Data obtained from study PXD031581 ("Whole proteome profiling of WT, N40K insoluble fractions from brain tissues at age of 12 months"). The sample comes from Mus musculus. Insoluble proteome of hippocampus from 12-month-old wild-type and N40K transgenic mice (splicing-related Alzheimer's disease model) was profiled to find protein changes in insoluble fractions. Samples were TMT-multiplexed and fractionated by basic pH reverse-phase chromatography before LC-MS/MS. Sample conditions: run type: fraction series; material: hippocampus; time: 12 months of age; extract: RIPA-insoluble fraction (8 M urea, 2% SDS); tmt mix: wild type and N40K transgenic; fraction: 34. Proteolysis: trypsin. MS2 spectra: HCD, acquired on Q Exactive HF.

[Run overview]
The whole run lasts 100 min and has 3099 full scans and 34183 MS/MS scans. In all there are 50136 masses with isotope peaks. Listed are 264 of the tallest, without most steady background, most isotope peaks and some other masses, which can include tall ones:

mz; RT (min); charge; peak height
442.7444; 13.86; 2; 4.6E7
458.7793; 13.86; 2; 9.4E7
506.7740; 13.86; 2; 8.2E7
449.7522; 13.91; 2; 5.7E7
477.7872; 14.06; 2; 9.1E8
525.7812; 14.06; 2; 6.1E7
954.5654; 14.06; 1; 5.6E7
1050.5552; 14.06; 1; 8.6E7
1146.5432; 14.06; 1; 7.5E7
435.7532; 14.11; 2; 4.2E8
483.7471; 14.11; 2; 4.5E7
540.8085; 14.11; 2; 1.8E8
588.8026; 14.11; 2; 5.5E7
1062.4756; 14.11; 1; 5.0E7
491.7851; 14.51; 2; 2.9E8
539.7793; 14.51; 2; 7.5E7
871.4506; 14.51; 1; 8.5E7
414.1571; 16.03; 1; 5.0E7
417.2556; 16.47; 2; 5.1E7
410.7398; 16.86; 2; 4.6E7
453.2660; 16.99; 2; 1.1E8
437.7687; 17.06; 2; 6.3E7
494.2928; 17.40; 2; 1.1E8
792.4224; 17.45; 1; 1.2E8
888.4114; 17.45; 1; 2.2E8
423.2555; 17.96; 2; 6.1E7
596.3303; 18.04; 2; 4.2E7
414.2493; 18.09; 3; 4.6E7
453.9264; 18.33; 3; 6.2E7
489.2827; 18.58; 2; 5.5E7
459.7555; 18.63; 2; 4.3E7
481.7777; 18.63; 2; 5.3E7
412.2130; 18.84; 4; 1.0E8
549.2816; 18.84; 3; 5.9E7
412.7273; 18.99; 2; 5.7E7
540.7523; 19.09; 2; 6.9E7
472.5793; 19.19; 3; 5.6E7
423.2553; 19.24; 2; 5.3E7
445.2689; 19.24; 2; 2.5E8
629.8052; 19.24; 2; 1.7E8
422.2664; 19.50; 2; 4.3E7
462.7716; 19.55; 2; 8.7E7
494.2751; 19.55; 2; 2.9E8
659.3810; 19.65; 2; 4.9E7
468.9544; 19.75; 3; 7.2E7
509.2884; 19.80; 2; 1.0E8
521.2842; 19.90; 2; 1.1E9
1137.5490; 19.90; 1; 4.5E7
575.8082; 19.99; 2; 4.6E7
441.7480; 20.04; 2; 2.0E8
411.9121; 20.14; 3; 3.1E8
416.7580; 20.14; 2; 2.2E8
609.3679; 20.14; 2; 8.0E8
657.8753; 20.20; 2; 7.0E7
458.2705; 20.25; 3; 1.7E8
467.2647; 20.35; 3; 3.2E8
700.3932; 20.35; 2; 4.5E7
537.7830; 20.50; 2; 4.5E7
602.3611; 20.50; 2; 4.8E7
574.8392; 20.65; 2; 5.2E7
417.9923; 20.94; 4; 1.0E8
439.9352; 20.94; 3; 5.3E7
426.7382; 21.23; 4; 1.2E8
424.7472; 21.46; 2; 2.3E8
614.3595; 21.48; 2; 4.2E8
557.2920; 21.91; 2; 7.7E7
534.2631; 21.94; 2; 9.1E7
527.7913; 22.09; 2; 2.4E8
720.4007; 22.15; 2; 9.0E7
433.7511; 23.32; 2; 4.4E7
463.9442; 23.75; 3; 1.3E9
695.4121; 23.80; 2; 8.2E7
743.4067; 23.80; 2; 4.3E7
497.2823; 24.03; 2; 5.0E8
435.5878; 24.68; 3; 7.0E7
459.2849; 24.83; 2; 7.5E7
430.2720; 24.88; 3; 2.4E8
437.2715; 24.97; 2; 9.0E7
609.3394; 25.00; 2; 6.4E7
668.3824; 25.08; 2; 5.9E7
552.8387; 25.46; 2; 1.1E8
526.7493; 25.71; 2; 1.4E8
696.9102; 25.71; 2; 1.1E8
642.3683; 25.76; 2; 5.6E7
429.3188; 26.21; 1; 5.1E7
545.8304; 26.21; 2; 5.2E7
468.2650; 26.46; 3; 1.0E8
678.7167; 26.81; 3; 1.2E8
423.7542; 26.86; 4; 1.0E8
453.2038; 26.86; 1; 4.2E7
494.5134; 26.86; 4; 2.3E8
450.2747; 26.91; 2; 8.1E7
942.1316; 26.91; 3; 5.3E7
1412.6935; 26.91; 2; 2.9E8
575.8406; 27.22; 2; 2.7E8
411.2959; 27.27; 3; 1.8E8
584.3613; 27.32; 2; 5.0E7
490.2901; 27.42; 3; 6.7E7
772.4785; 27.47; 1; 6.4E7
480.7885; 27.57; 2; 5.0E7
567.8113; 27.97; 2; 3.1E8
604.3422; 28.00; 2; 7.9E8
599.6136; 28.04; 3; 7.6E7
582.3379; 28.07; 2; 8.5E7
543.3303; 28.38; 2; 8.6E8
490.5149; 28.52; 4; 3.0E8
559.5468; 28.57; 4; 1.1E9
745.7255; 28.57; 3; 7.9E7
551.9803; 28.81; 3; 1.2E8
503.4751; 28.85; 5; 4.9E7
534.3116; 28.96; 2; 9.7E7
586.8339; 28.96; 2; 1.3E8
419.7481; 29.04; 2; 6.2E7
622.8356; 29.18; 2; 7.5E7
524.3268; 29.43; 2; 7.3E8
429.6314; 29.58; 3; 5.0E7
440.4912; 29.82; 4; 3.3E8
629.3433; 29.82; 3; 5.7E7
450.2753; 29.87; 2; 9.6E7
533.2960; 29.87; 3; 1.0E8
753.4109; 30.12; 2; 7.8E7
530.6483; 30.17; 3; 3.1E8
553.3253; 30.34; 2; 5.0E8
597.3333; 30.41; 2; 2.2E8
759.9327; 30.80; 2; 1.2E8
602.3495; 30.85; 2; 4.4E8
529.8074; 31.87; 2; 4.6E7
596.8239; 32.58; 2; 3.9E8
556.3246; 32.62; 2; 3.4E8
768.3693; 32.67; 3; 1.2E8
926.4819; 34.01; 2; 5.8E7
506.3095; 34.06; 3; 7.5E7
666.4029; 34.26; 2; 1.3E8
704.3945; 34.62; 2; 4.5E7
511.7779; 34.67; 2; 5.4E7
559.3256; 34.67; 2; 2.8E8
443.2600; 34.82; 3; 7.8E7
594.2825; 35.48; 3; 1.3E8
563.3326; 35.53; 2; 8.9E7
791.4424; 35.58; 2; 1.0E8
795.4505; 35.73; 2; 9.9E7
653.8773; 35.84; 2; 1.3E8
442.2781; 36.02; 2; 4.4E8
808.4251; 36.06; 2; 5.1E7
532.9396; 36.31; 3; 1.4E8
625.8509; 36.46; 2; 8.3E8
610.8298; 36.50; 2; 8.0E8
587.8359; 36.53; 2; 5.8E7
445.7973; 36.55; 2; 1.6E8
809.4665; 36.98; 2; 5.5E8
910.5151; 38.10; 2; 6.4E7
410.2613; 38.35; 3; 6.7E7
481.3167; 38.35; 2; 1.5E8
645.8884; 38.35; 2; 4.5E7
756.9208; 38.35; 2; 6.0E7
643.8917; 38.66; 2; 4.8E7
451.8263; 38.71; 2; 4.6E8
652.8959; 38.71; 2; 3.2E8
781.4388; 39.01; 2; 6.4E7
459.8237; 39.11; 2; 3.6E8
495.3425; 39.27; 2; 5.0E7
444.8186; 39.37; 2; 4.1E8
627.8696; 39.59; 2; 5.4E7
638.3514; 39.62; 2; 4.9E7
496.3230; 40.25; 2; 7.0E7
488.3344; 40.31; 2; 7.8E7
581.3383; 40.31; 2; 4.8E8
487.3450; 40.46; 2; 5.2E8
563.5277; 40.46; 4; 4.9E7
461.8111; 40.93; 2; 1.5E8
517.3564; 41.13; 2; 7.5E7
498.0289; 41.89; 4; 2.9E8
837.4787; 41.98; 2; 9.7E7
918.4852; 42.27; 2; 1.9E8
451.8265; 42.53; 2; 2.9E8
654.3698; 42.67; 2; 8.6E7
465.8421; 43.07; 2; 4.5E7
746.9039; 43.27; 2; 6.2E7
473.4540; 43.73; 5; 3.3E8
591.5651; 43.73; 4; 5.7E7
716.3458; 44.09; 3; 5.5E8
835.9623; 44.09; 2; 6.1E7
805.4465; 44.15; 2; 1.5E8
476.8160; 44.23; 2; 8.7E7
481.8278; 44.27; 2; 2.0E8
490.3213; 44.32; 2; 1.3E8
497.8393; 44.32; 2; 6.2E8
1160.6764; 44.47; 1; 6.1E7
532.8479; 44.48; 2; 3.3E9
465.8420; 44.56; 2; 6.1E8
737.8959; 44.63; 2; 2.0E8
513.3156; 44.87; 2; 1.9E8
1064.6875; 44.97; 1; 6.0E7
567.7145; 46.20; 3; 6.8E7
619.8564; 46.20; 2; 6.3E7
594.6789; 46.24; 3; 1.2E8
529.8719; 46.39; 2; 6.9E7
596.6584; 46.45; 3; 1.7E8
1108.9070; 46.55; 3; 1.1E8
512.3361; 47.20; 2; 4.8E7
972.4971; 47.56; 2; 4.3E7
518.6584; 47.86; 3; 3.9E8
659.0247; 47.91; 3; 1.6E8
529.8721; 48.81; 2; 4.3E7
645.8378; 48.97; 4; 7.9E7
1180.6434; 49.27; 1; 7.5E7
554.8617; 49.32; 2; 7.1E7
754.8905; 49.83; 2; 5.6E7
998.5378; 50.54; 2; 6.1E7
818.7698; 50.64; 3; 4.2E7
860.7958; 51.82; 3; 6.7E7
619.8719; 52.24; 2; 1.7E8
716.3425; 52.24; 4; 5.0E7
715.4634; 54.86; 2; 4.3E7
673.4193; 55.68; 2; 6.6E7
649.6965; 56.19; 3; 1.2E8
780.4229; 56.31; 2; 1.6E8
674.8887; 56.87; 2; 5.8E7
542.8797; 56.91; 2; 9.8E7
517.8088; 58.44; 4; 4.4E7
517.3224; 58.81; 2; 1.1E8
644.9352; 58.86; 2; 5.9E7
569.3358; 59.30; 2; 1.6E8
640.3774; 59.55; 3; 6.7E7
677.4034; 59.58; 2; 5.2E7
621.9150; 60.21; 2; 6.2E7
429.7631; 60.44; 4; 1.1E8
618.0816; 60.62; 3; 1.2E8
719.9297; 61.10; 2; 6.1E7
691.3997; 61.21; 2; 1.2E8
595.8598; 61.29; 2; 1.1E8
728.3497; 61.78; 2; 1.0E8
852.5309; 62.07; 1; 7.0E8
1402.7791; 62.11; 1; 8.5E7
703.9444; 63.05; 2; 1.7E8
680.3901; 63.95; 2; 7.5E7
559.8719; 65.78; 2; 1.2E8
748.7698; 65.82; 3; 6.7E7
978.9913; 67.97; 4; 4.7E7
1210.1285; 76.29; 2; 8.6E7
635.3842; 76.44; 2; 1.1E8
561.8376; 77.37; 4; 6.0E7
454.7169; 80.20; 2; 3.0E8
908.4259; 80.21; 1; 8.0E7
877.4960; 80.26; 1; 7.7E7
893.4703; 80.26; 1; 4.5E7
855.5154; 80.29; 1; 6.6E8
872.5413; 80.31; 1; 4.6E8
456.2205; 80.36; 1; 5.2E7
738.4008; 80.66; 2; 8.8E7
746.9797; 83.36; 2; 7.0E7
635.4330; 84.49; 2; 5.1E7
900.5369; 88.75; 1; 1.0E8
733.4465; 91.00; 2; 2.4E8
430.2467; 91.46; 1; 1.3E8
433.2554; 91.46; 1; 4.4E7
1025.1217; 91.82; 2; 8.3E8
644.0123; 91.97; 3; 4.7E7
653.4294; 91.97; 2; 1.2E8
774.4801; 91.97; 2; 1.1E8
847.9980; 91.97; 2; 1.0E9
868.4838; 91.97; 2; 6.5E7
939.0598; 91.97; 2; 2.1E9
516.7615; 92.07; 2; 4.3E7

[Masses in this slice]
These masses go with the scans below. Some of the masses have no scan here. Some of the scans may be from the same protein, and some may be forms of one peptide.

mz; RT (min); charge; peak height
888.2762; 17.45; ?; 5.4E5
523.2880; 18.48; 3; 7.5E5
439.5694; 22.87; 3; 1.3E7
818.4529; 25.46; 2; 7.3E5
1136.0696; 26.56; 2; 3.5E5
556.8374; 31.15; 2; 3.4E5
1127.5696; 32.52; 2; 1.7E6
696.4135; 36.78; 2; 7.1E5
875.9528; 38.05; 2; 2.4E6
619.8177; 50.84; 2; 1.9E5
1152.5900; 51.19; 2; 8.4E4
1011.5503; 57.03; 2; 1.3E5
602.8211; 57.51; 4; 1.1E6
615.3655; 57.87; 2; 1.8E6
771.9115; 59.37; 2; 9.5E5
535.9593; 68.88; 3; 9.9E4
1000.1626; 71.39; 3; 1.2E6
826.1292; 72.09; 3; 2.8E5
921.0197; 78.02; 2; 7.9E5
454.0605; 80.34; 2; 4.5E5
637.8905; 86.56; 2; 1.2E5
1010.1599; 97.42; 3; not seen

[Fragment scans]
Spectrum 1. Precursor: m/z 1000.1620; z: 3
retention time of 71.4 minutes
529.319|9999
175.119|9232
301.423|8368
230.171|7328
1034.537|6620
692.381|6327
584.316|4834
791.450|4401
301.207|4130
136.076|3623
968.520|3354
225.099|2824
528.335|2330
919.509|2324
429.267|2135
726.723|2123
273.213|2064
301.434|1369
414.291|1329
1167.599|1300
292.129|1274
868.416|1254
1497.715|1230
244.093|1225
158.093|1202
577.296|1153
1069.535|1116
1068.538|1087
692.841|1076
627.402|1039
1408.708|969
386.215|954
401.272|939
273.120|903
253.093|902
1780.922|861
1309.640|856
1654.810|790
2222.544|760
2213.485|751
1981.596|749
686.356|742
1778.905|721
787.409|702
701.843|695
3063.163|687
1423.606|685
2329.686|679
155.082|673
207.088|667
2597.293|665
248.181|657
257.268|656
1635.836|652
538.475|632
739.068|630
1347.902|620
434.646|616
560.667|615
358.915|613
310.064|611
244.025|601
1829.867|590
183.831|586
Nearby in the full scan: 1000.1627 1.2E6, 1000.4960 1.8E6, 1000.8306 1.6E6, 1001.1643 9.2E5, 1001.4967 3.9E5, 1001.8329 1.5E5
Candidate: (+229.16)-ALDYVQDHSSGVSNEVSIYQSSIDR - 99%
Interpreted peaks: 529.32 [b(3)], 175.12 [y(1)], 230.17 [cleaved tag], 1034.54 [b(7)], 692.38 [b(4)], 791.45 [b(5)], 301.21 [b(1)], 136.08 [imm(Y)], 225.10 [HS internal], 919.51 [b(6)], 273.21 [a(1)], 414.29 [b(2)], 1167.60 [y(10)], 292.13 [YQ internal], 868.42 [y(7)], 1497.72 [y(13)], 244.09 [QD internal], 158.09 [y(1)-NH3], 577.30 [y(5)], 1069.54 [y(9) isotope], 1068.54 [y(9)], 692.84 [b(11)-H2O 2+], 273.12 [y(2)-NH3], 253.09 [DH internal], 701.84 [b(11) 2+], 207.09 [HS-H2O internal]

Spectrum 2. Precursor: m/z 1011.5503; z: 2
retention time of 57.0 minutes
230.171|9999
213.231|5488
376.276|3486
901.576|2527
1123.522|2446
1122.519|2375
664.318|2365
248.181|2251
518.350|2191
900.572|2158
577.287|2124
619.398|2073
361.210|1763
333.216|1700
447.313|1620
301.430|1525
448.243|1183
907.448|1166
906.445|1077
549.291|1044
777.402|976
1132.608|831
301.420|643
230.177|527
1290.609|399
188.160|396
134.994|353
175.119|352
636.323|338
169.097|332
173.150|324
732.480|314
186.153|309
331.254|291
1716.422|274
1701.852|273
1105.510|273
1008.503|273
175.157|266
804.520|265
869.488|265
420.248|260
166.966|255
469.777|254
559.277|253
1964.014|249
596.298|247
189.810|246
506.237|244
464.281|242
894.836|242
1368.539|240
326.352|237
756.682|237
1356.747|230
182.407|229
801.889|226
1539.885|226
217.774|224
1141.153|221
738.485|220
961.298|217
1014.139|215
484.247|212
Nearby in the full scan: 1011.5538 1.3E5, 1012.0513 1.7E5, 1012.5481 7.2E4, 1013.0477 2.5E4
Candidate: (+229.16)-MSESLETDPAITAAK(+229.16) - 99%
Interpreted peaks: 230.17 [cleaved tag], 376.28 [y(1)], 1123.52 [b(8) isotope], 1122.52 [b(8)], 664.32 [b(4)], 518.35 [y(3)], 900.57 [y(7)], 577.29 [b(3)], 619.40 [y(4)], 361.21 [b(1)], 333.22 [a(1)], 447.31 [y(2)], 448.24 [b(2)], 907.45 [b(6) isotope], 906.45 [b(6)], 549.29 [a(3)], 777.40 [b(5)], 1290.61 [b(10)], 636.32 [a(4)], 169.10 [PA internal], 732.48 [y(5)], 420.25 [a(2)], 559.28 [b(3)-H2O]

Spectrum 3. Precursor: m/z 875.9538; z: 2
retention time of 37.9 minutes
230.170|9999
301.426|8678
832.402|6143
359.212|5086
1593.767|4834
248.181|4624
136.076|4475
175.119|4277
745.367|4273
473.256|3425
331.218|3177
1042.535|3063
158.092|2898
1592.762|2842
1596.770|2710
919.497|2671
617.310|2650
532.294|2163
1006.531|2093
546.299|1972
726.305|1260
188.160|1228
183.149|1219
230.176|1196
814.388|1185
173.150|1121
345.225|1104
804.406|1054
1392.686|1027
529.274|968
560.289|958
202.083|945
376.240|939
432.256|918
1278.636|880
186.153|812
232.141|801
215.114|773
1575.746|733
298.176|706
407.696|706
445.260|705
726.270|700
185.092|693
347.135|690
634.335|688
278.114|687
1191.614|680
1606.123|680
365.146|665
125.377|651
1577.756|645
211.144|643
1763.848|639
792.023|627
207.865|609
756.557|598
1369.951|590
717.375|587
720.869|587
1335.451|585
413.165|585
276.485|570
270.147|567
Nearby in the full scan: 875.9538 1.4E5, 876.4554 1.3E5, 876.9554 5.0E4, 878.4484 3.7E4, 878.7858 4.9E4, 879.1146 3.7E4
Candidate: (+229.16)-ENSGQSPLYNSLGR - 99%
Interpreted peaks: 230.17 [cleaved tag], 832.40 [b(6)], 359.21 [b(1)], 136.08 [imm(Y)], 175.12 [y(1)], 745.37 [b(5)], 473.26 [b(2)], 331.22 [a(1)], 1042.54 [b(8)], 158.09 [y(1)-NH3], 919.50 [y(8)], 617.31 [b(4)], 532.29 [a(3)], 1006.53 [y(9)], 546.30 [y(5)], 183.15 [PL-CO internal], 814.39 [b(6)-H2O], 345.23 [y(3)], 804.41 [a(6)], 1392.69 [y(13)], 529.27 [y(5)-NH3], 560.29 [b(3)], 202.08 [NS internal], 432.26 [y(4)], 1278.64 [y(12)], 232.14 [y(2)], 215.11 [y(2)-NH3], 298.18 [SPL internal], 445.26 [a(2)], 185.09 [SP internal], 347.14 [YNS-H2O internal], 278.11 [YN internal], 1191.61 [y(11)], 365.15 [YNS internal], 211.14 [PL internal], 717.38 [a(5)]

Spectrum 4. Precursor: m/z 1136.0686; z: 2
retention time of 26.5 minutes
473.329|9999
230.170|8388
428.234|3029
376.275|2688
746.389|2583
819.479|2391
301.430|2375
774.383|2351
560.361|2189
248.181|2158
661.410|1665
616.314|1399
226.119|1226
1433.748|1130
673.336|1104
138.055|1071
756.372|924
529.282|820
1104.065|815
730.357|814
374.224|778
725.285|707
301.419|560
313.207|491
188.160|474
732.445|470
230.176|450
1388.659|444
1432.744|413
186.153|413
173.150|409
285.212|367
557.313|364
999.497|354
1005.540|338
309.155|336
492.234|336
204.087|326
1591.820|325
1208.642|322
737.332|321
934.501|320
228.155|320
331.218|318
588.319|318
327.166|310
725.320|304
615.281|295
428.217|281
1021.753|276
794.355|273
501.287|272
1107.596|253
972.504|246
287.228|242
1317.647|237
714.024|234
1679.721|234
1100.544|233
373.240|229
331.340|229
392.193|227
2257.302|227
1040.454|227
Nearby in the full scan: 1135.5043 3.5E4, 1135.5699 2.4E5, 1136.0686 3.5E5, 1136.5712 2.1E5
Candidate: (+229.16)-M(+15.99)DTSGTPQTTADSATSPK(+229.16) as its M+1 isotope - 99%
Interpreted peaks: 473.33 [y(2)], 230.17 [cleaved tag], 428.23 [b(2)-CH4SO], 376.28 [y(1)], 819.48 [y(6)], 774.38 [b(6)-CH4SO], 560.36 [y(3)], 661.41 [y(4)], 616.31 [b(4)-CH4SO], 1433.75 [y(12) isotope], 673.34 [b(5)-CH4SO], 529.28 [b(3)-CH4SO], 732.45 [y(5)], 1432.74 [y(12)], 999.50 [b(8)-CH4SO], 1005.54 [y(8)], 309.16 [TPQ-H2O internal], 492.23 [b(2)], 737.33 [b(5)], 934.50 [y(7)], 327.17 [TPQ internal], 1100.54 [b(9)-CH4SO]

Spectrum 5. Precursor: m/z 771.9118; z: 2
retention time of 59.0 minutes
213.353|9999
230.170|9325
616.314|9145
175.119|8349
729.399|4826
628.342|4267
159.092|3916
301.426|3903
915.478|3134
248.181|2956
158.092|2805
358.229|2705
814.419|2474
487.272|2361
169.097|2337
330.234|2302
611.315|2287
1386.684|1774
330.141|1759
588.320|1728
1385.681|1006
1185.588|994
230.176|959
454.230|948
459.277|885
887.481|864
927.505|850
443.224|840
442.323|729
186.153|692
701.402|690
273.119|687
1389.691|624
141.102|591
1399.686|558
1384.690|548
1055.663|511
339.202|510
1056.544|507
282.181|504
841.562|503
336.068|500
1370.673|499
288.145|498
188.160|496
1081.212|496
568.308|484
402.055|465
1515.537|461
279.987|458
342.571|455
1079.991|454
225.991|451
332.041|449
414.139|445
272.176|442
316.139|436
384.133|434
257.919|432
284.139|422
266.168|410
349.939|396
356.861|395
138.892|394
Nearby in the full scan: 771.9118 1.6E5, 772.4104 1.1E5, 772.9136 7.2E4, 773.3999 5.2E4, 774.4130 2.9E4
Candidate: (+229.16)-QEEIWPALGDR - 99%
Interpreted peaks: 230.17 [cleaved tag], 616.31 [b(3)], 175.12 [y(1)], 729.40 [b(4)], 628.34 [y(6)], 159.09 [imm(W)], 915.48 [b(5)], 158.09 [y(1)-NH3], 358.23 [b(1)], 814.42 [y(7)], 487.27 [b(2)], 169.10 [PA internal], 330.23 [a(1)], 611.32 [y(6)-NH3], 330.14 [y(3)-NH3], 588.32 [a(3)], 1185.59 [y(10)], 454.23 [PALGD internal], 459.28 [a(2)], 887.48 [a(5)], 927.51 [y(8)], 443.22 [y(4)-NH3], 701.40 [a(4)], 273.12 [y(2)-NH3], 141.10 [PA-CO internal], 339.20 [PALG internal], 1056.54 [y(9)], 282.18 [PAL internal], 284.14 [WP internal]

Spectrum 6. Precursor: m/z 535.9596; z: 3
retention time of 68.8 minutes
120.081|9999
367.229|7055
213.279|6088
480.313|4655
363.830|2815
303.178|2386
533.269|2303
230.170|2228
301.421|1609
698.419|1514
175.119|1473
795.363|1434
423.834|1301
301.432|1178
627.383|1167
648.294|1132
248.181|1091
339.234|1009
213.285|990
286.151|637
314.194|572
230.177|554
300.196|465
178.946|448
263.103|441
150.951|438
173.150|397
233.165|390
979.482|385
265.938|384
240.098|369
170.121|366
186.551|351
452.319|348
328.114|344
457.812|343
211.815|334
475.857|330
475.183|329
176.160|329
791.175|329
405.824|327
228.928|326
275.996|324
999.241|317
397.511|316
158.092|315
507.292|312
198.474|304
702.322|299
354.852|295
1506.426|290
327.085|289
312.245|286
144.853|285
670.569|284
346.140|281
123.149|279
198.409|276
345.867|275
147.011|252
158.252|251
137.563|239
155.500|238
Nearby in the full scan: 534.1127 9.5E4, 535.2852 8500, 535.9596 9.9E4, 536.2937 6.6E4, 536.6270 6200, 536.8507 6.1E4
Candidate: (+229.16)-HIFALFN(+0.98)TEQR - 99%
Interpreted peaks: 120.08 [imm(F)], 367.23 [b(1)], 480.31 [b(2)], 303.18 [y(2)], 533.27 [y(4)], 230.17 [cleaved tag], 698.42 [b(4)], 175.12 [y(1)], 795.36 [y(6)], 627.38 [b(3)], 648.29 [y(5)], 339.23 [a(1)], 286.15 [y(2)-NH3], 314.19 [b(3) 2+], 263.10 [FN(+0.98) internal], 979.48 [y(8)], 452.32 [a(2)], 158.09 [y(1)-NH3]

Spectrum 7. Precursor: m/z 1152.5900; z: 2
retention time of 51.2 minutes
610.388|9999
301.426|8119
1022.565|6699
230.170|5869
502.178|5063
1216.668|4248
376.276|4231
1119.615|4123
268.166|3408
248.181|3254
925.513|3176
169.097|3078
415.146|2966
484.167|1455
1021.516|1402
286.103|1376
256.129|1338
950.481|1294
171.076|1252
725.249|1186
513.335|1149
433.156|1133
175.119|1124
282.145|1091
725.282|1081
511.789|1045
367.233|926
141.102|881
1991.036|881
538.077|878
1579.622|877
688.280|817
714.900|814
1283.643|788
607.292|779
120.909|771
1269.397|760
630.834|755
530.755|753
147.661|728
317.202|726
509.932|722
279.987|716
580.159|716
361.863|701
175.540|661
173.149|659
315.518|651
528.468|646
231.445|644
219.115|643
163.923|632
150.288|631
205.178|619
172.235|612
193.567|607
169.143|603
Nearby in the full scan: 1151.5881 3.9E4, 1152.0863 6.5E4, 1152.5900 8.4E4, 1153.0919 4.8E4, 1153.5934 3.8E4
Candidate: (+42.01)-SSDTSPAVVTTPPPPSMPHK(+229.16) - 90%
Interpreted peaks: 610.39 [y(3)], 1022.57 [y(7)], 230.17 [cleaved tag], 502.18 [b(5)-H2O], 1216.67 [y(9)], 376.28 [y(1)], 1119.62 [y(8)], 268.17 [PAV internal], 925.51 [y(6)], 169.10 [PA internal], 415.15 [b(4)-H2O], 256.13 [SPA internal], 513.34 [y(2)], 433.16 [b(4)], 282.15 [PPS internal], 367.23 [PAVV internal], 141.10 [PA-CO internal], 688.28 [b(7)], 607.29 [PPPPSM internal]

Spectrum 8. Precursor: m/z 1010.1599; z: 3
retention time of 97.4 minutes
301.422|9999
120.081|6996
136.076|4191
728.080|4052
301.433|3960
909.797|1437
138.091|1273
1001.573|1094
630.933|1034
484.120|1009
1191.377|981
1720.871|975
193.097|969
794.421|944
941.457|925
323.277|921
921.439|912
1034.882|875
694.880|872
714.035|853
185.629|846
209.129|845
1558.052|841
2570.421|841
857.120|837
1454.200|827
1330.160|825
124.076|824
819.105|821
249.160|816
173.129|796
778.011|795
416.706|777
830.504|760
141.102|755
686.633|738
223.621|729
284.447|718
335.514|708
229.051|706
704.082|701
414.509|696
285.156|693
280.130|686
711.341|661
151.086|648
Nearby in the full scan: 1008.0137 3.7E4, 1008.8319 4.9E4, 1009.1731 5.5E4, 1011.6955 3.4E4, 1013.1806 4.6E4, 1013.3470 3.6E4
Candidate: no peptide assigned

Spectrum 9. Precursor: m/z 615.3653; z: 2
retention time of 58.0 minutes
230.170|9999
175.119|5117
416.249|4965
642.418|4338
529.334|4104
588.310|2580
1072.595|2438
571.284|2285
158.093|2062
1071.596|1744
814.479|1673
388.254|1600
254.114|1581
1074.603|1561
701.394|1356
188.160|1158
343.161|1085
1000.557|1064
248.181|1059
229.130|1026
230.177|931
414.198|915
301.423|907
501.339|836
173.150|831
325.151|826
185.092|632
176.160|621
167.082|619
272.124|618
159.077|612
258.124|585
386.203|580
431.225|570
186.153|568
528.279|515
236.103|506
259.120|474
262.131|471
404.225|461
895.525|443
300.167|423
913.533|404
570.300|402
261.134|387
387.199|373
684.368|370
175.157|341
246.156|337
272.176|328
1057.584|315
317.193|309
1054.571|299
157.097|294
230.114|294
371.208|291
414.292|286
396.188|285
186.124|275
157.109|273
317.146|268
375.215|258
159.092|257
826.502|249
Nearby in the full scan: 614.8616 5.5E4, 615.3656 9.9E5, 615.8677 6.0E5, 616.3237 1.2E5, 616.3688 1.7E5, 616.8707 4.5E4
Candidate: (+229.16)-WILPSSAAR - 99%
Interpreted peaks: 230.17 [cleaved tag], 175.12 [y(1)], 416.25 [b(1)], 642.42 [b(3)], 529.33 [b(2)], 588.31 [y(6)], 571.28 [y(6)-NH3], 158.09 [y(1)-NH3], 814.48 [y(8)], 388.25 [a(1)], 254.11 [PSS-H2O internal], 701.39 [y(7)], 343.16 [PSSA internal], 229.13 [y(2)-NH3], 414.20 [PSSAA internal], 501.34 [a(2)], 185.09 [PS internal], 167.08 [PS-H2O internal], 272.12 [PSS internal], 159.08 [SA internal], 404.23 [y(4)], 895.53 [b(6)-H2O], 300.17 [y(3)-NH3], 913.53 [b(6)], 570.30 [y(6)-H2O], 387.20 [y(4)-NH3], 684.37 [y(7)-NH3], 246.16 [y(2)], 317.19 [y(3)], 157.10 [PS-CO internal], 230.11 [SAA internal], 157.11 [y(1)-H2O], 317.15 [SSAA internal], 159.09 [imm(W)], 826.50 [b(5)]

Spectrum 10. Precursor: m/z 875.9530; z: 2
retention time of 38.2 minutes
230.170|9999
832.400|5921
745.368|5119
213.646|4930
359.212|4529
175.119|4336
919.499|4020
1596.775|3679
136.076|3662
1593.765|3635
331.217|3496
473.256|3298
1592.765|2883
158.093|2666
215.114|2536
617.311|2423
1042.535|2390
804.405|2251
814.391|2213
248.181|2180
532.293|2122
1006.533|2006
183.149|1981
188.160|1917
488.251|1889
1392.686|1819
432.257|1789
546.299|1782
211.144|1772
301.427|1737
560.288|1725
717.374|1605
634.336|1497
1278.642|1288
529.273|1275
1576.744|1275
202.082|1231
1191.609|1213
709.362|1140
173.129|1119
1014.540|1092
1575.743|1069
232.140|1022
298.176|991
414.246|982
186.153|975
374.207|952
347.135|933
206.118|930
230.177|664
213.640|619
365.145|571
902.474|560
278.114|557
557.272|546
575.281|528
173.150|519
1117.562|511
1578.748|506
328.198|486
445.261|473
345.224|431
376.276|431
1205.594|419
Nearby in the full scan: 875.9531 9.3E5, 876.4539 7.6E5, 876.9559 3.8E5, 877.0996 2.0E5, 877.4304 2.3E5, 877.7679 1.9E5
Same precursor as scan 3 and at about the same time. Shared peaks include that scan's y(3), y(4), y(5), y(8), y(9), y(11), y(12) and y(13).
Candidate: (+229.16)-ENSGQSPLYNSLGR - 99%
Interpreted peaks: 230.17 [cleaved tag], 832.40 [b(6)], 745.37 [b(5)], 359.21 [b(1)], 175.12 [y(1)], 919.50 [y(8)], 136.08 [imm(Y)], 331.22 [a(1)], 473.26 [b(2)], 158.09 [y(1)-NH3], 215.11 [y(2)-NH3], 617.31 [b(4)], 1042.54 [b(8)], 804.41 [a(6)], 814.39 [b(6)-H2O], 532.29 [a(3)], 1006.53 [y(9)], 183.15 [PL-CO internal], 488.25 [PLYN internal], 1392.69 [y(13)], 432.26 [y(4)], 546.30 [y(5)], 211.14 [PL internal], 560.29 [b(3)], 717.37 [a(5)], 1278.64 [y(12)], 529.27 [y(5)-NH3], 202.08 [NS internal], 1191.61 [y(11)], 709.36 [y(6)], 1014.54 [a(8)], 232.14 [y(2)], 298.18 [SPL internal], 414.25 [y(4)-H2O], 374.21 [PLY internal], 347.14 [YNS-H2O internal], 365.15 [YNS internal], 902.47 [y(8)-NH3], 278.11 [YN internal], 575.28 [PLYNS internal], 1117.56 [y(10)-NH3], 328.20 [y(3)-NH3], 445.26 [a(2)], 345.22 [y(3)], 1205.59 [b(9)]

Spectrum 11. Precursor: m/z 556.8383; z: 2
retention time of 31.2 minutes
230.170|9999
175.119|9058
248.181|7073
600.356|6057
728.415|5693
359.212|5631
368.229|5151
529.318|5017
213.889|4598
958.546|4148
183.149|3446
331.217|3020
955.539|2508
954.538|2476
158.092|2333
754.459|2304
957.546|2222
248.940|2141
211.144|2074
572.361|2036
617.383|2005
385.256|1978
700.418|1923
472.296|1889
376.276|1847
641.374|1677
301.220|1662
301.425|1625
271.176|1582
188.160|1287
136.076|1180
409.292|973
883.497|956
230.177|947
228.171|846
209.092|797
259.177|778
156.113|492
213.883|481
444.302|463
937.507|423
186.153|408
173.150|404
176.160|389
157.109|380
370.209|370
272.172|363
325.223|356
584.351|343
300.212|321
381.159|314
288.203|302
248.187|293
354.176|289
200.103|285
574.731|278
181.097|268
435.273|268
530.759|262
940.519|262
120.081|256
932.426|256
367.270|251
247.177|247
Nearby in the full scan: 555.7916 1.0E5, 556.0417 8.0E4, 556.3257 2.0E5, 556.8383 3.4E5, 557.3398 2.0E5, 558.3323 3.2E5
Candidate: (+229.16)-EIGAQPLR - 99%
Interpreted peaks: 230.17 [cleaved tag], 175.12 [y(1)], 600.36 [b(4)], 728.42 [b(5)], 359.21 [b(1)], 368.23 [y(3)-NH3], 529.32 [b(3)], 183.15 [PL-CO internal], 331.22 [a(1)], 158.09 [y(1)-NH3], 754.46 [y(7)], 211.14 [PL internal], 572.36 [a(4)], 385.26 [y(3)], 700.42 [a(5)], 472.30 [b(2)], 641.37 [y(6)], 271.18 [y(2)-NH3], 444.30 [a(2)], 157.11 [y(1)-H2O], 370.21 [IGAQ internal], 584.35 [y(5)], 288.20 [y(2)], 354.18 [GAQP internal], 200.10 [AQ internal]

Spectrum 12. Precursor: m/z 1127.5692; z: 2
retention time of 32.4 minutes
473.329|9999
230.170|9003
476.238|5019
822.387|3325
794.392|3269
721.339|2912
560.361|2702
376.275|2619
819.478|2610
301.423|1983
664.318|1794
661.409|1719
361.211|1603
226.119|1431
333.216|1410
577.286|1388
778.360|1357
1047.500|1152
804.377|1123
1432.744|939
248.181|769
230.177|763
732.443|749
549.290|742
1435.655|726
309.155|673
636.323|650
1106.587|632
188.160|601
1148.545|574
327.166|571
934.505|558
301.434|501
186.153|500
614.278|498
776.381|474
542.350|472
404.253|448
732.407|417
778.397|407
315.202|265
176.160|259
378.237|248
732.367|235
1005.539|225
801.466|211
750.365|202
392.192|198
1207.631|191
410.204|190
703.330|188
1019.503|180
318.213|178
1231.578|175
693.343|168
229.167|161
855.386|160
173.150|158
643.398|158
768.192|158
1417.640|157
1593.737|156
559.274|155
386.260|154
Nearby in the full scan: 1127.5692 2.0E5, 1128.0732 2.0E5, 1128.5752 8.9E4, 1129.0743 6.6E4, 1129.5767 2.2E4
Candidate: (+229.16)-MDTSGTPQTTADSATSPK(+229.16) - 99%
Interpreted peaks: 473.33 [y(2)], 230.17 [cleaved tag], 476.24 [b(2)], 822.39 [b(6)], 794.39 [a(6)], 721.34 [b(5)], 560.36 [y(3)], 376.28 [y(1)], 819.48 [y(6)], 664.32 [b(4)], 661.41 [y(4)], 361.21 [b(1)], 226.12 [PQ internal], 333.22 [a(1)], 577.29 [b(3)], 1047.50 [b(8)], 804.38 [b(6)-H2O], 1432.74 [y(12)], 732.44 [y(5)], 549.29 [a(3)], 1435.66 [b(12)], 309.16 [TPQ-H2O internal], 636.32 [a(4)], 1106.59 [y(9)], 1148.55 [b(9)], 327.17 [TPQ internal], 934.51 [y(7)], 614.28 [PQTTAD internal], 542.35 [y(3)-H2O], 1005.54 [y(8)], 801.47 [y(6)-H2O], 1207.63 [y(10)], 703.33 [b(5)-H2O], 1019.50 [a(8)], 1231.58 [b(10)-H2O], 693.34 [a(5)], 643.40 [y(4)-H2O], 1417.64 [b(12)-H2O], 1593.74 [b(14)], 559.27 [b(3)-H2O]

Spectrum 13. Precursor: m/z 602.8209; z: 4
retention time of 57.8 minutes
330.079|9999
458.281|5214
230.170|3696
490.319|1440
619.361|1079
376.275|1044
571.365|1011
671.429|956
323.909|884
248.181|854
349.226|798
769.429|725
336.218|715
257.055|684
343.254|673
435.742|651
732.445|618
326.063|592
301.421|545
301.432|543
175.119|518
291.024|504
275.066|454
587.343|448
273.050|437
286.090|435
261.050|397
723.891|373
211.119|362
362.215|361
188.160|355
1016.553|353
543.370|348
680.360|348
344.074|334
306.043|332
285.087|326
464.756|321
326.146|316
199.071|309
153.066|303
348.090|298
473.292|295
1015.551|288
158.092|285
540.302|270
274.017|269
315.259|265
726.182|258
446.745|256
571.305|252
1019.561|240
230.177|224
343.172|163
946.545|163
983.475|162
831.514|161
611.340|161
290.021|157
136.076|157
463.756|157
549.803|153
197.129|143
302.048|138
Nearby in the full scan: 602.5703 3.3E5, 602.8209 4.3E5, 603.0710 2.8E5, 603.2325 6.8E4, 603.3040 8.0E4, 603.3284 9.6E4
Candidate: (+229.16)-LDLM(+15.99)DEGTDARDVLENK(+229.16) - 90%
Interpreted peaks: 458.28 [b(2)], 230.17 [cleaved tag], 490.32 [y(2)], 619.36 [y(3)], 376.28 [y(1)], 571.37 [b(3)], 769.43 [b(5)-CH4SO], 343.25 [b(1)], 732.45 [y(4)], 587.34 [y(8) 2+], 723.89 [y(11) 2+], 543.37 [a(3)], 473.29 [y(2)-NH3], 315.26 [a(1)], 343.17 [DAR internal], 946.55 [y(6)], 831.51 [y(5)]

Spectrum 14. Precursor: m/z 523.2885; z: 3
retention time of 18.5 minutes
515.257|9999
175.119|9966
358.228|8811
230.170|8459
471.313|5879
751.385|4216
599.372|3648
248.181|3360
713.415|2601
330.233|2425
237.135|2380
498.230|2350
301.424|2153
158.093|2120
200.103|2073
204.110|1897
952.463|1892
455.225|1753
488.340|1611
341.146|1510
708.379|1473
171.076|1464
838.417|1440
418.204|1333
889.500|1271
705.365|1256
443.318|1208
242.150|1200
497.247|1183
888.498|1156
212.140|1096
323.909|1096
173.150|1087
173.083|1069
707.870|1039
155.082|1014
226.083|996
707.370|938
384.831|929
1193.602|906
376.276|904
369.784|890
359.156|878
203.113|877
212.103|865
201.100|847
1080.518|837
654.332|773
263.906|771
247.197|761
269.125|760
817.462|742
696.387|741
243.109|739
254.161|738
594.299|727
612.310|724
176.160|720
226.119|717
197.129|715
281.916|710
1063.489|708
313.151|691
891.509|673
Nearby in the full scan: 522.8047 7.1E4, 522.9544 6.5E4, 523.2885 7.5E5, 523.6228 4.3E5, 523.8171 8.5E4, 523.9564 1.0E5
Candidate: (+229.16)-QLQNSPRPGGER - 99%
Interpreted peaks: 515.26 [y(5)], 175.12 [y(1)], 358.23 [b(1)], 230.17 [cleaved tag], 471.31 [b(2)], 751.39 [y(7)-NH3], 599.37 [b(3)], 713.42 [b(4)], 330.23 [a(1)], 498.23 [y(5)-NH3], 158.09 [y(1)-NH3], 952.46 [y(9)-NH3], 341.15 [PGGE internal], 838.42 [y(8)-NH3], 418.20 [y(4)], 443.32 [a(2)], 242.15 [LQ internal], 497.25 [y(5)-H2O], 155.08 [PG internal], 1193.60 [y(11)-NH3], 212.10 [PGG internal], 1080.52 [y(10)-NH3], 654.33 [y(6)-NH3], 696.39 [b(4)-NH3], 243.11 [QN internal], 254.16 [PR internal], 594.30 [PRPGGE internal]

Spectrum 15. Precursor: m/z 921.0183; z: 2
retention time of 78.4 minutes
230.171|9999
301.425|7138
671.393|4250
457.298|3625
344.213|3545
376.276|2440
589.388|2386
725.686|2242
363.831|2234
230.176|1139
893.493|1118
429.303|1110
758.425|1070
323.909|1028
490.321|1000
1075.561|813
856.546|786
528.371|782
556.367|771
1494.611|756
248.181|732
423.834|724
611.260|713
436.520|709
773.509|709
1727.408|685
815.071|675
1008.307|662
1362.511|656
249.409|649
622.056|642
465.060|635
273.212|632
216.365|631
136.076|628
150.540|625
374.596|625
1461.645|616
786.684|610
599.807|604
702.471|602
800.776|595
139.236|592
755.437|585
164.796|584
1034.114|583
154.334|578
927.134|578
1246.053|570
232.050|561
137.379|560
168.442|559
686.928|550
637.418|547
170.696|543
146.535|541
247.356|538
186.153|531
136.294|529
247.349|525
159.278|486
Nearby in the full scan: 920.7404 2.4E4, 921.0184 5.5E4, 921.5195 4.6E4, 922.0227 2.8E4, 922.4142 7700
Candidate: (+229.16)-NLVDSYM(+15.99)AIVNK(+229.16) - 99%
Interpreted peaks: 230.17 [cleaved tag], 671.39 [b(4)], 457.30 [b(2)], 344.21 [b(1)], 376.28 [y(1)], 589.39 [y(3)], 429.30 [a(2)], 758.43 [b(5)], 490.32 [y(2)], 1075.56 [b(8)-CH4SO], 856.55 [y(6)-CH4SO], 528.37 [a(3)], 556.37 [b(3)], 773.51 [y(5)], 136.08 [imm(Y)], 702.47 [y(4)]

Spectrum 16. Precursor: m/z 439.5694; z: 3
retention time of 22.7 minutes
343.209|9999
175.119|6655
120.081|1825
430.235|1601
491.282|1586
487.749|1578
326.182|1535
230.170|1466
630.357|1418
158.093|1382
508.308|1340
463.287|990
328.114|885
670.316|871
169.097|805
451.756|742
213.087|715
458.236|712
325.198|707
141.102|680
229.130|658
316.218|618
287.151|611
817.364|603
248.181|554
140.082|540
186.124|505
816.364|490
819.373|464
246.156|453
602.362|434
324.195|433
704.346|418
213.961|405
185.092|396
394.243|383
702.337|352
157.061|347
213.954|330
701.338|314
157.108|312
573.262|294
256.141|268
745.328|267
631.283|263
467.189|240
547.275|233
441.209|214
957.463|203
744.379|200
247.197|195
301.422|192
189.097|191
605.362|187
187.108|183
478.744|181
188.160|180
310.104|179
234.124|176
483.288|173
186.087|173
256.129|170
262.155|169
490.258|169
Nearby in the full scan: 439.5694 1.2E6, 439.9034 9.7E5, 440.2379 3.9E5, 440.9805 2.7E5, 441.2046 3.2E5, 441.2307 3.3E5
Candidate: (+229.16)-NFRPDDPAR - 99%
Interpreted peaks: 343.21 [y(3)], 175.12 [y(1)], 120.08 [imm(F)], 430.24 [b(5) 2+], 491.28 [b(2)], 487.75 [b(6) 2+], 326.18 [y(3)-NH3], 230.17 [cleaved tag], 630.36 [b(3)-NH3], 158.09 [y(1)-NH3], 463.29 [a(2)], 328.11 [PDD internal], 670.32 [y(6)], 169.10 [PA internal], 213.09 [PD internal], 458.24 [y(4)], 325.20 [y(3)-H2O], 141.10 [PA-CO internal], 229.13 [y(2)-NH3], 316.22 [a(1)], 246.16 [y(2)], 324.20 [b(3) 2+], 185.09 [PD-CO internal], 157.11 [y(1)-H2O], 573.26 [y(5)], 441.21 [y(4)-NH3], 957.46 [b(6)-NH3], 478.74 [b(6)-H2O 2+]

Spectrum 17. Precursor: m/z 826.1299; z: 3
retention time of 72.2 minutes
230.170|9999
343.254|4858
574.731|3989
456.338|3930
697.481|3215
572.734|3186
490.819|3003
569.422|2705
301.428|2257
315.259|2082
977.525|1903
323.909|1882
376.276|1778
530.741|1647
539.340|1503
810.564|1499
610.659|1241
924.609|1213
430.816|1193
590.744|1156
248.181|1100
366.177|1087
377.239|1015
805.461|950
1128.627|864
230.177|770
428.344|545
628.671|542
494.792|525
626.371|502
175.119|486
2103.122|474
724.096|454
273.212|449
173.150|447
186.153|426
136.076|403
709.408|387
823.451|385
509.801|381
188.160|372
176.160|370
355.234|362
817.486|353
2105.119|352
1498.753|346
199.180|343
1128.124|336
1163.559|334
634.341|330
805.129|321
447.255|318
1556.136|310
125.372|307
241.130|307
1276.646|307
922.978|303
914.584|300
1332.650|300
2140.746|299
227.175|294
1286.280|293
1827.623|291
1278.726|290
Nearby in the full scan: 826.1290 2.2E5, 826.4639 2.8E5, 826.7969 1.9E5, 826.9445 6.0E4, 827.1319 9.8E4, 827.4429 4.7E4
Candidate: (+229.16)-LLLQINPEREPGNM(+15.99)SYK(+229.16) - 99%
Interpreted peaks: 230.17 [cleaved tag], 343.25 [b(1)], 456.34 [b(2)], 697.48 [b(4)], 569.42 [b(3)], 315.26 [a(1)], 977.53 [y(7)-CH4SO], 376.28 [y(1)], 539.34 [y(2)], 810.56 [b(5)], 924.61 [b(6)], 428.34 [a(2)], 626.37 [y(3)], 136.08 [imm(Y)], 709.41 [y(4)-CH4SO], 823.45 [y(5)-CH4SO], 355.23 [LLQ internal]

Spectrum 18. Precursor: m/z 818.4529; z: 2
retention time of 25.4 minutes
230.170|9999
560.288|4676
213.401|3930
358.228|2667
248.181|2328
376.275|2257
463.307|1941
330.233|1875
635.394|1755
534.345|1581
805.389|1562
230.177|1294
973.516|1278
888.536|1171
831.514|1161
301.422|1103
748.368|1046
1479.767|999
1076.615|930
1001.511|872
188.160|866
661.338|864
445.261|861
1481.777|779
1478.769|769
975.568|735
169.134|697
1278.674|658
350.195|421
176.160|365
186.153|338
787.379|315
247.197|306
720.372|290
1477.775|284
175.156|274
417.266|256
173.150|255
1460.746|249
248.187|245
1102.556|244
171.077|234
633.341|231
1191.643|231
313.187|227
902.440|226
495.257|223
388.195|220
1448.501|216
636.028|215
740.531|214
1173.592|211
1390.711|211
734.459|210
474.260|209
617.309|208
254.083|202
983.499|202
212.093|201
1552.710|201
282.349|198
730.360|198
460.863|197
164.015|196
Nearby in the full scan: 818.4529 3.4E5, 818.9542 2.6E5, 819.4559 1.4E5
Candidate: (+229.16)-QSDTSGPVTASK(+229.16) - 99%
Interpreted peaks: 230.17 [cleaved tag], 560.29 [b(3)], 358.23 [b(1)], 376.28 [y(1)], 463.31 [y(2)], 330.23 [a(1)], 635.39 [y(4)], 534.35 [y(3)], 805.39 [b(6)], 973.52 [a(8)], 888.54 [y(7)], 831.51 [y(6)], 748.37 [b(5)], 1076.62 [y(9)], 1001.51 [b(8)], 661.34 [b(4)], 445.26 [b(2)], 975.57 [y(8)], 1278.67 [y(11)], 787.38 [b(6)-H2O], 720.37 [a(5)], 417.27 [a(2)], 1102.56 [b(9)], 633.34 [a(4)], 1191.64 [y(10)], 902.44 [b(7)], 1173.59 [b(10)], 734.46 [y(5)], 983.50 [b(8)-H2O], 730.36 [b(5)-H2O]

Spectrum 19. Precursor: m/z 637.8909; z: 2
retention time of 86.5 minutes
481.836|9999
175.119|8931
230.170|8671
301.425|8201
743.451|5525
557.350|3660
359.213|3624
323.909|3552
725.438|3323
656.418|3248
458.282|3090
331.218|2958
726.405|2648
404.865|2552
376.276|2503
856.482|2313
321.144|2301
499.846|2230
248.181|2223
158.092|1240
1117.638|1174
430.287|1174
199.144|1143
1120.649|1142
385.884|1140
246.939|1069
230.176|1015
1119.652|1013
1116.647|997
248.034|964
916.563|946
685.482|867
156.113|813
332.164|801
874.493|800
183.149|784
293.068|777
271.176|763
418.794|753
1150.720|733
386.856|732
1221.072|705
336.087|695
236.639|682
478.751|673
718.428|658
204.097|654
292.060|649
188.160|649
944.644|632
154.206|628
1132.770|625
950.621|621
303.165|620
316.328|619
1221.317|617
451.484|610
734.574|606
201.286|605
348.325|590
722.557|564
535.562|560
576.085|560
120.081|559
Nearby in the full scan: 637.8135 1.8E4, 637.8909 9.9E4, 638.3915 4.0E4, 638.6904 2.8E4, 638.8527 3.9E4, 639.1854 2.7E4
Candidate: (+229.16)-EVVVSMLLR - 99%
Interpreted peaks: 175.12 [y(1)], 230.17 [cleaved tag], 743.45 [b(5)], 557.35 [b(3)], 359.21 [b(1)], 725.44 [b(5)-H2O], 656.42 [b(4)], 458.28 [b(2)], 331.22 [a(1)], 856.48 [b(6)-H2O], 158.09 [y(1)-NH3], 430.29 [a(2)], 916.56 [y(8)], 332.16 [SML internal], 874.49 [b(6)], 271.18 [y(2)-NH3], 718.43 [y(6)]

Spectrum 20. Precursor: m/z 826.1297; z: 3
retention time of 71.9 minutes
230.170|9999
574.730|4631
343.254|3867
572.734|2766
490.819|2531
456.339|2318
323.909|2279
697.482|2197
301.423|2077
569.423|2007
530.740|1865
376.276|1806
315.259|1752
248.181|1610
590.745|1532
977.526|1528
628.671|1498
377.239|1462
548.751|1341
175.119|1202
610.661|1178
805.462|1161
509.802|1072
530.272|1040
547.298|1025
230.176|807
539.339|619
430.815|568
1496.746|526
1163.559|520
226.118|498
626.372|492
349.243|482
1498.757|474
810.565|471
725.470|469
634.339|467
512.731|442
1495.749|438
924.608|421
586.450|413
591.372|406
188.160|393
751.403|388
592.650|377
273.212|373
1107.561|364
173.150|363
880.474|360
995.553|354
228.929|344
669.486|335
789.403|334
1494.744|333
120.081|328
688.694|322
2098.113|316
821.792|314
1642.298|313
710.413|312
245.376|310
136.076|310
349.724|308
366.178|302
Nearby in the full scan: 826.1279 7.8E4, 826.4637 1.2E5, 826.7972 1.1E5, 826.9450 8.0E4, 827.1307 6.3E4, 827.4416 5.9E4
Same precursor as scan 17 and at about the same time. Recurring here: that scan's b(2), b(3), b(4), b(5), b(6), y(1), y(2) and y(3).
Candidate: (+229.16)-LLLQINPEREPGNM(+15.99)SYK(+229.16) - 99%
Interpreted peaks: 230.17 [cleaved tag], 343.25 [b(1)], 456.34 [b(2)], 697.48 [b(4)], 569.42 [b(3)], 376.28 [y(1)], 315.26 [a(1)], 977.53 [y(7)-CH4SO], 539.34 [y(2)], 626.37 [y(3)], 810.57 [b(5)], 924.61 [b(6)], 880.47 [y(6)-CH4SO], 669.49 [a(4)], 136.08 [imm(Y)]

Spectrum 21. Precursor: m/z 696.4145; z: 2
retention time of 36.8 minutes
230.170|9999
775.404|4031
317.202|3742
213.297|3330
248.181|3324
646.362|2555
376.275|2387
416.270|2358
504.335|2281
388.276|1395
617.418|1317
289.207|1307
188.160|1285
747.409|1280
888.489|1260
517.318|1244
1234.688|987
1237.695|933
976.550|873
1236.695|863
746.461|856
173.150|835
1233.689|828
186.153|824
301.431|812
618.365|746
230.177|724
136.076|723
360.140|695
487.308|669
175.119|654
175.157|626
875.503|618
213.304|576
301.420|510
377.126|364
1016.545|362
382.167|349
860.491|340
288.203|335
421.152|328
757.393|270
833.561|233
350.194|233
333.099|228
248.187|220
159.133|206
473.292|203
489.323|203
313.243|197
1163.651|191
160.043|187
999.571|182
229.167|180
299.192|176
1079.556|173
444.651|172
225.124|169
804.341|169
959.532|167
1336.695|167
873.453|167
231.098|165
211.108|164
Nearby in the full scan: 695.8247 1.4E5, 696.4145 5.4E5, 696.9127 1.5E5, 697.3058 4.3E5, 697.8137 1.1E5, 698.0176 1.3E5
Candidate: (+229.16)-SVTEEIQK(+229.16) - 99%
Interpreted peaks: 230.17 [cleaved tag], 775.40 [b(5)], 317.20 [b(1)], 646.36 [b(4)], 376.28 [y(1)], 416.27 [b(2)], 504.34 [y(2)], 388.28 [a(2)], 617.42 [y(3)], 289.21 [a(1)], 747.41 [a(5)], 888.49 [b(6)], 517.32 [b(3)], 976.55 [y(6)], 746.46 [y(4)], 618.37 [a(4)], 360.14 [TEE internal], 487.31 [y(2)-NH3], 875.50 [y(5)], 1016.55 [b(7)], 860.49 [a(6)], 757.39 [b(5)-H2O], 489.32 [a(3)], 959.53 [y(6)-NH3], 231.10 [TE internal]

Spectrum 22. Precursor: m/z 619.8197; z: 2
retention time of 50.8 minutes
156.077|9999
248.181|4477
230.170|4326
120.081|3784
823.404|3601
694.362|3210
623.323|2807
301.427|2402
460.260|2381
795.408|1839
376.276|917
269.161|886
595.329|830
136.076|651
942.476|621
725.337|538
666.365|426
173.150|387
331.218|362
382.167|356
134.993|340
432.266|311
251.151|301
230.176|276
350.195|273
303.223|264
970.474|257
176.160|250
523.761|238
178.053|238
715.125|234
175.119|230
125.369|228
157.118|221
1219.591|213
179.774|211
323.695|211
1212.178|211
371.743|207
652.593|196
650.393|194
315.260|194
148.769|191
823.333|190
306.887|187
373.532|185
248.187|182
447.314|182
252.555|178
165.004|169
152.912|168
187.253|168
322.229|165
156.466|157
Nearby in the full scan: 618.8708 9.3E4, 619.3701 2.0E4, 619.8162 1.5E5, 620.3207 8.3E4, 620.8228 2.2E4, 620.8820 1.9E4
Candidate: (+229.16)-TEYAEFLH - 99%
Interpreted peaks: 156.08 [y(1)], 230.17 [cleaved tag], 120.08 [imm(F)], 823.40 [b(5)], 694.36 [b(4)], 623.32 [b(3)], 460.26 [b(2)], 795.41 [a(5)], 269.16 [y(2)], 595.33 [a(3)], 136.08 [imm(Y)], 942.48 [a(6)], 666.37 [a(4)], 331.22 [b(1)], 432.27 [a(2)], 251.15 [y(2)-H2O], 303.22 [a(1)], 970.47 [b(6)]

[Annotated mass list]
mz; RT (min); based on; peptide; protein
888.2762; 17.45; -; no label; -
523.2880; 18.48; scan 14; (+229.16)-QLQNSPRPGGER; Plekhg1
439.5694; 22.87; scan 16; (+229.16)-NFRPDDPAR; Dnm1
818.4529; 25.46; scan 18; (+229.16)-QSDTSGPVTASK(+229.16); Htt
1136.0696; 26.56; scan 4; (+229.16)-M(+15.99)DTSGTPQTTADSATSPK(+229.16) as its M+1 isotope; Plekhg1
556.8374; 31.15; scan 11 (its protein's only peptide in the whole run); (+229.16)-EIGAQPLR; Tbc1d19 (rests on one peptide)
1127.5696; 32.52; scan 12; (+229.16)-MDTSGTPQTTADSATSPK(+229.16); Plekhg1
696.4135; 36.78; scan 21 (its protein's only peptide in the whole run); (+229.16)-SVTEEIQK(+229.16); Fgd4 (rests on one peptide)
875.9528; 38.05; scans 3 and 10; (+229.16)-ENSGQSPLYNSLGR; Plekhg1
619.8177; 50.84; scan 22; (+229.16)-TEYAEFLH; Dnm1 (or a close relative)
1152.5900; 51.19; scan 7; (+42.01)-SSDTSPAVVTTPPPPSMPHK(+229.16); Add3
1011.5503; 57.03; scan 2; (+229.16)-MSESLETDPAITAAK(+229.16); Rab3c
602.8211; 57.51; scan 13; (+229.16)-LDLM(+15.99)DEGTDARDVLENK(+229.16); Dnm1 (or a close relative)
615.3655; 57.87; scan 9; (+229.16)-WILPSSAAR; Htt
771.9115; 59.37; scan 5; (+229.16)-QEEIWPALGDR; Htt
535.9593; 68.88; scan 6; (+229.16)-HIFALFN(+0.98)TEQR; Dnm1
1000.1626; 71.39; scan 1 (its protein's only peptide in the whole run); (+229.16)-ALDYVQDHSSGVSNEVSIYQSSIDR; Sorbs2 (or a close relative) (rests on one peptide)
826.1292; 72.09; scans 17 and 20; (+229.16)-LLLQINPEREPGNM(+15.99)SYK(+229.16); Htt
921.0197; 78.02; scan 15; (+229.16)-NLVDSYM(+15.99)AIVNK(+229.16); Dnm1
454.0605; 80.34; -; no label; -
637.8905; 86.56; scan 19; (+229.16)-EVVVSMLLR; Htt
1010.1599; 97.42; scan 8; no label; -

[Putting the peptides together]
- Scans 3, 4, 10, 12 and 14: 3 peptides of Pleckstrin homology domain containing, family G (with RhoGef domain) member 1 (Plekhg1, A0A5F8MPP0). These scans cover residues 167-184, 715-726 and 1241-1254 of its 1465 residues.
- Scans 5, 9, 17, 18, 19 and 20: 5 peptides of Huntingtin (Htt, P42859). These scans cover residues 1102-1112, 1192-1203, 1549-1557, 2574-2590 and 2659-2667 of its 3119 residues.
- Scans 6, 13, 15, 16 and 22: 5 peptides of Dynamin-1 (Dnm1, P39053). These scans cover residues 78-85, 207-223, 316-324, 584-594 and 664-675 of its 867 residues. 2 of the peptides could also come from a close relative.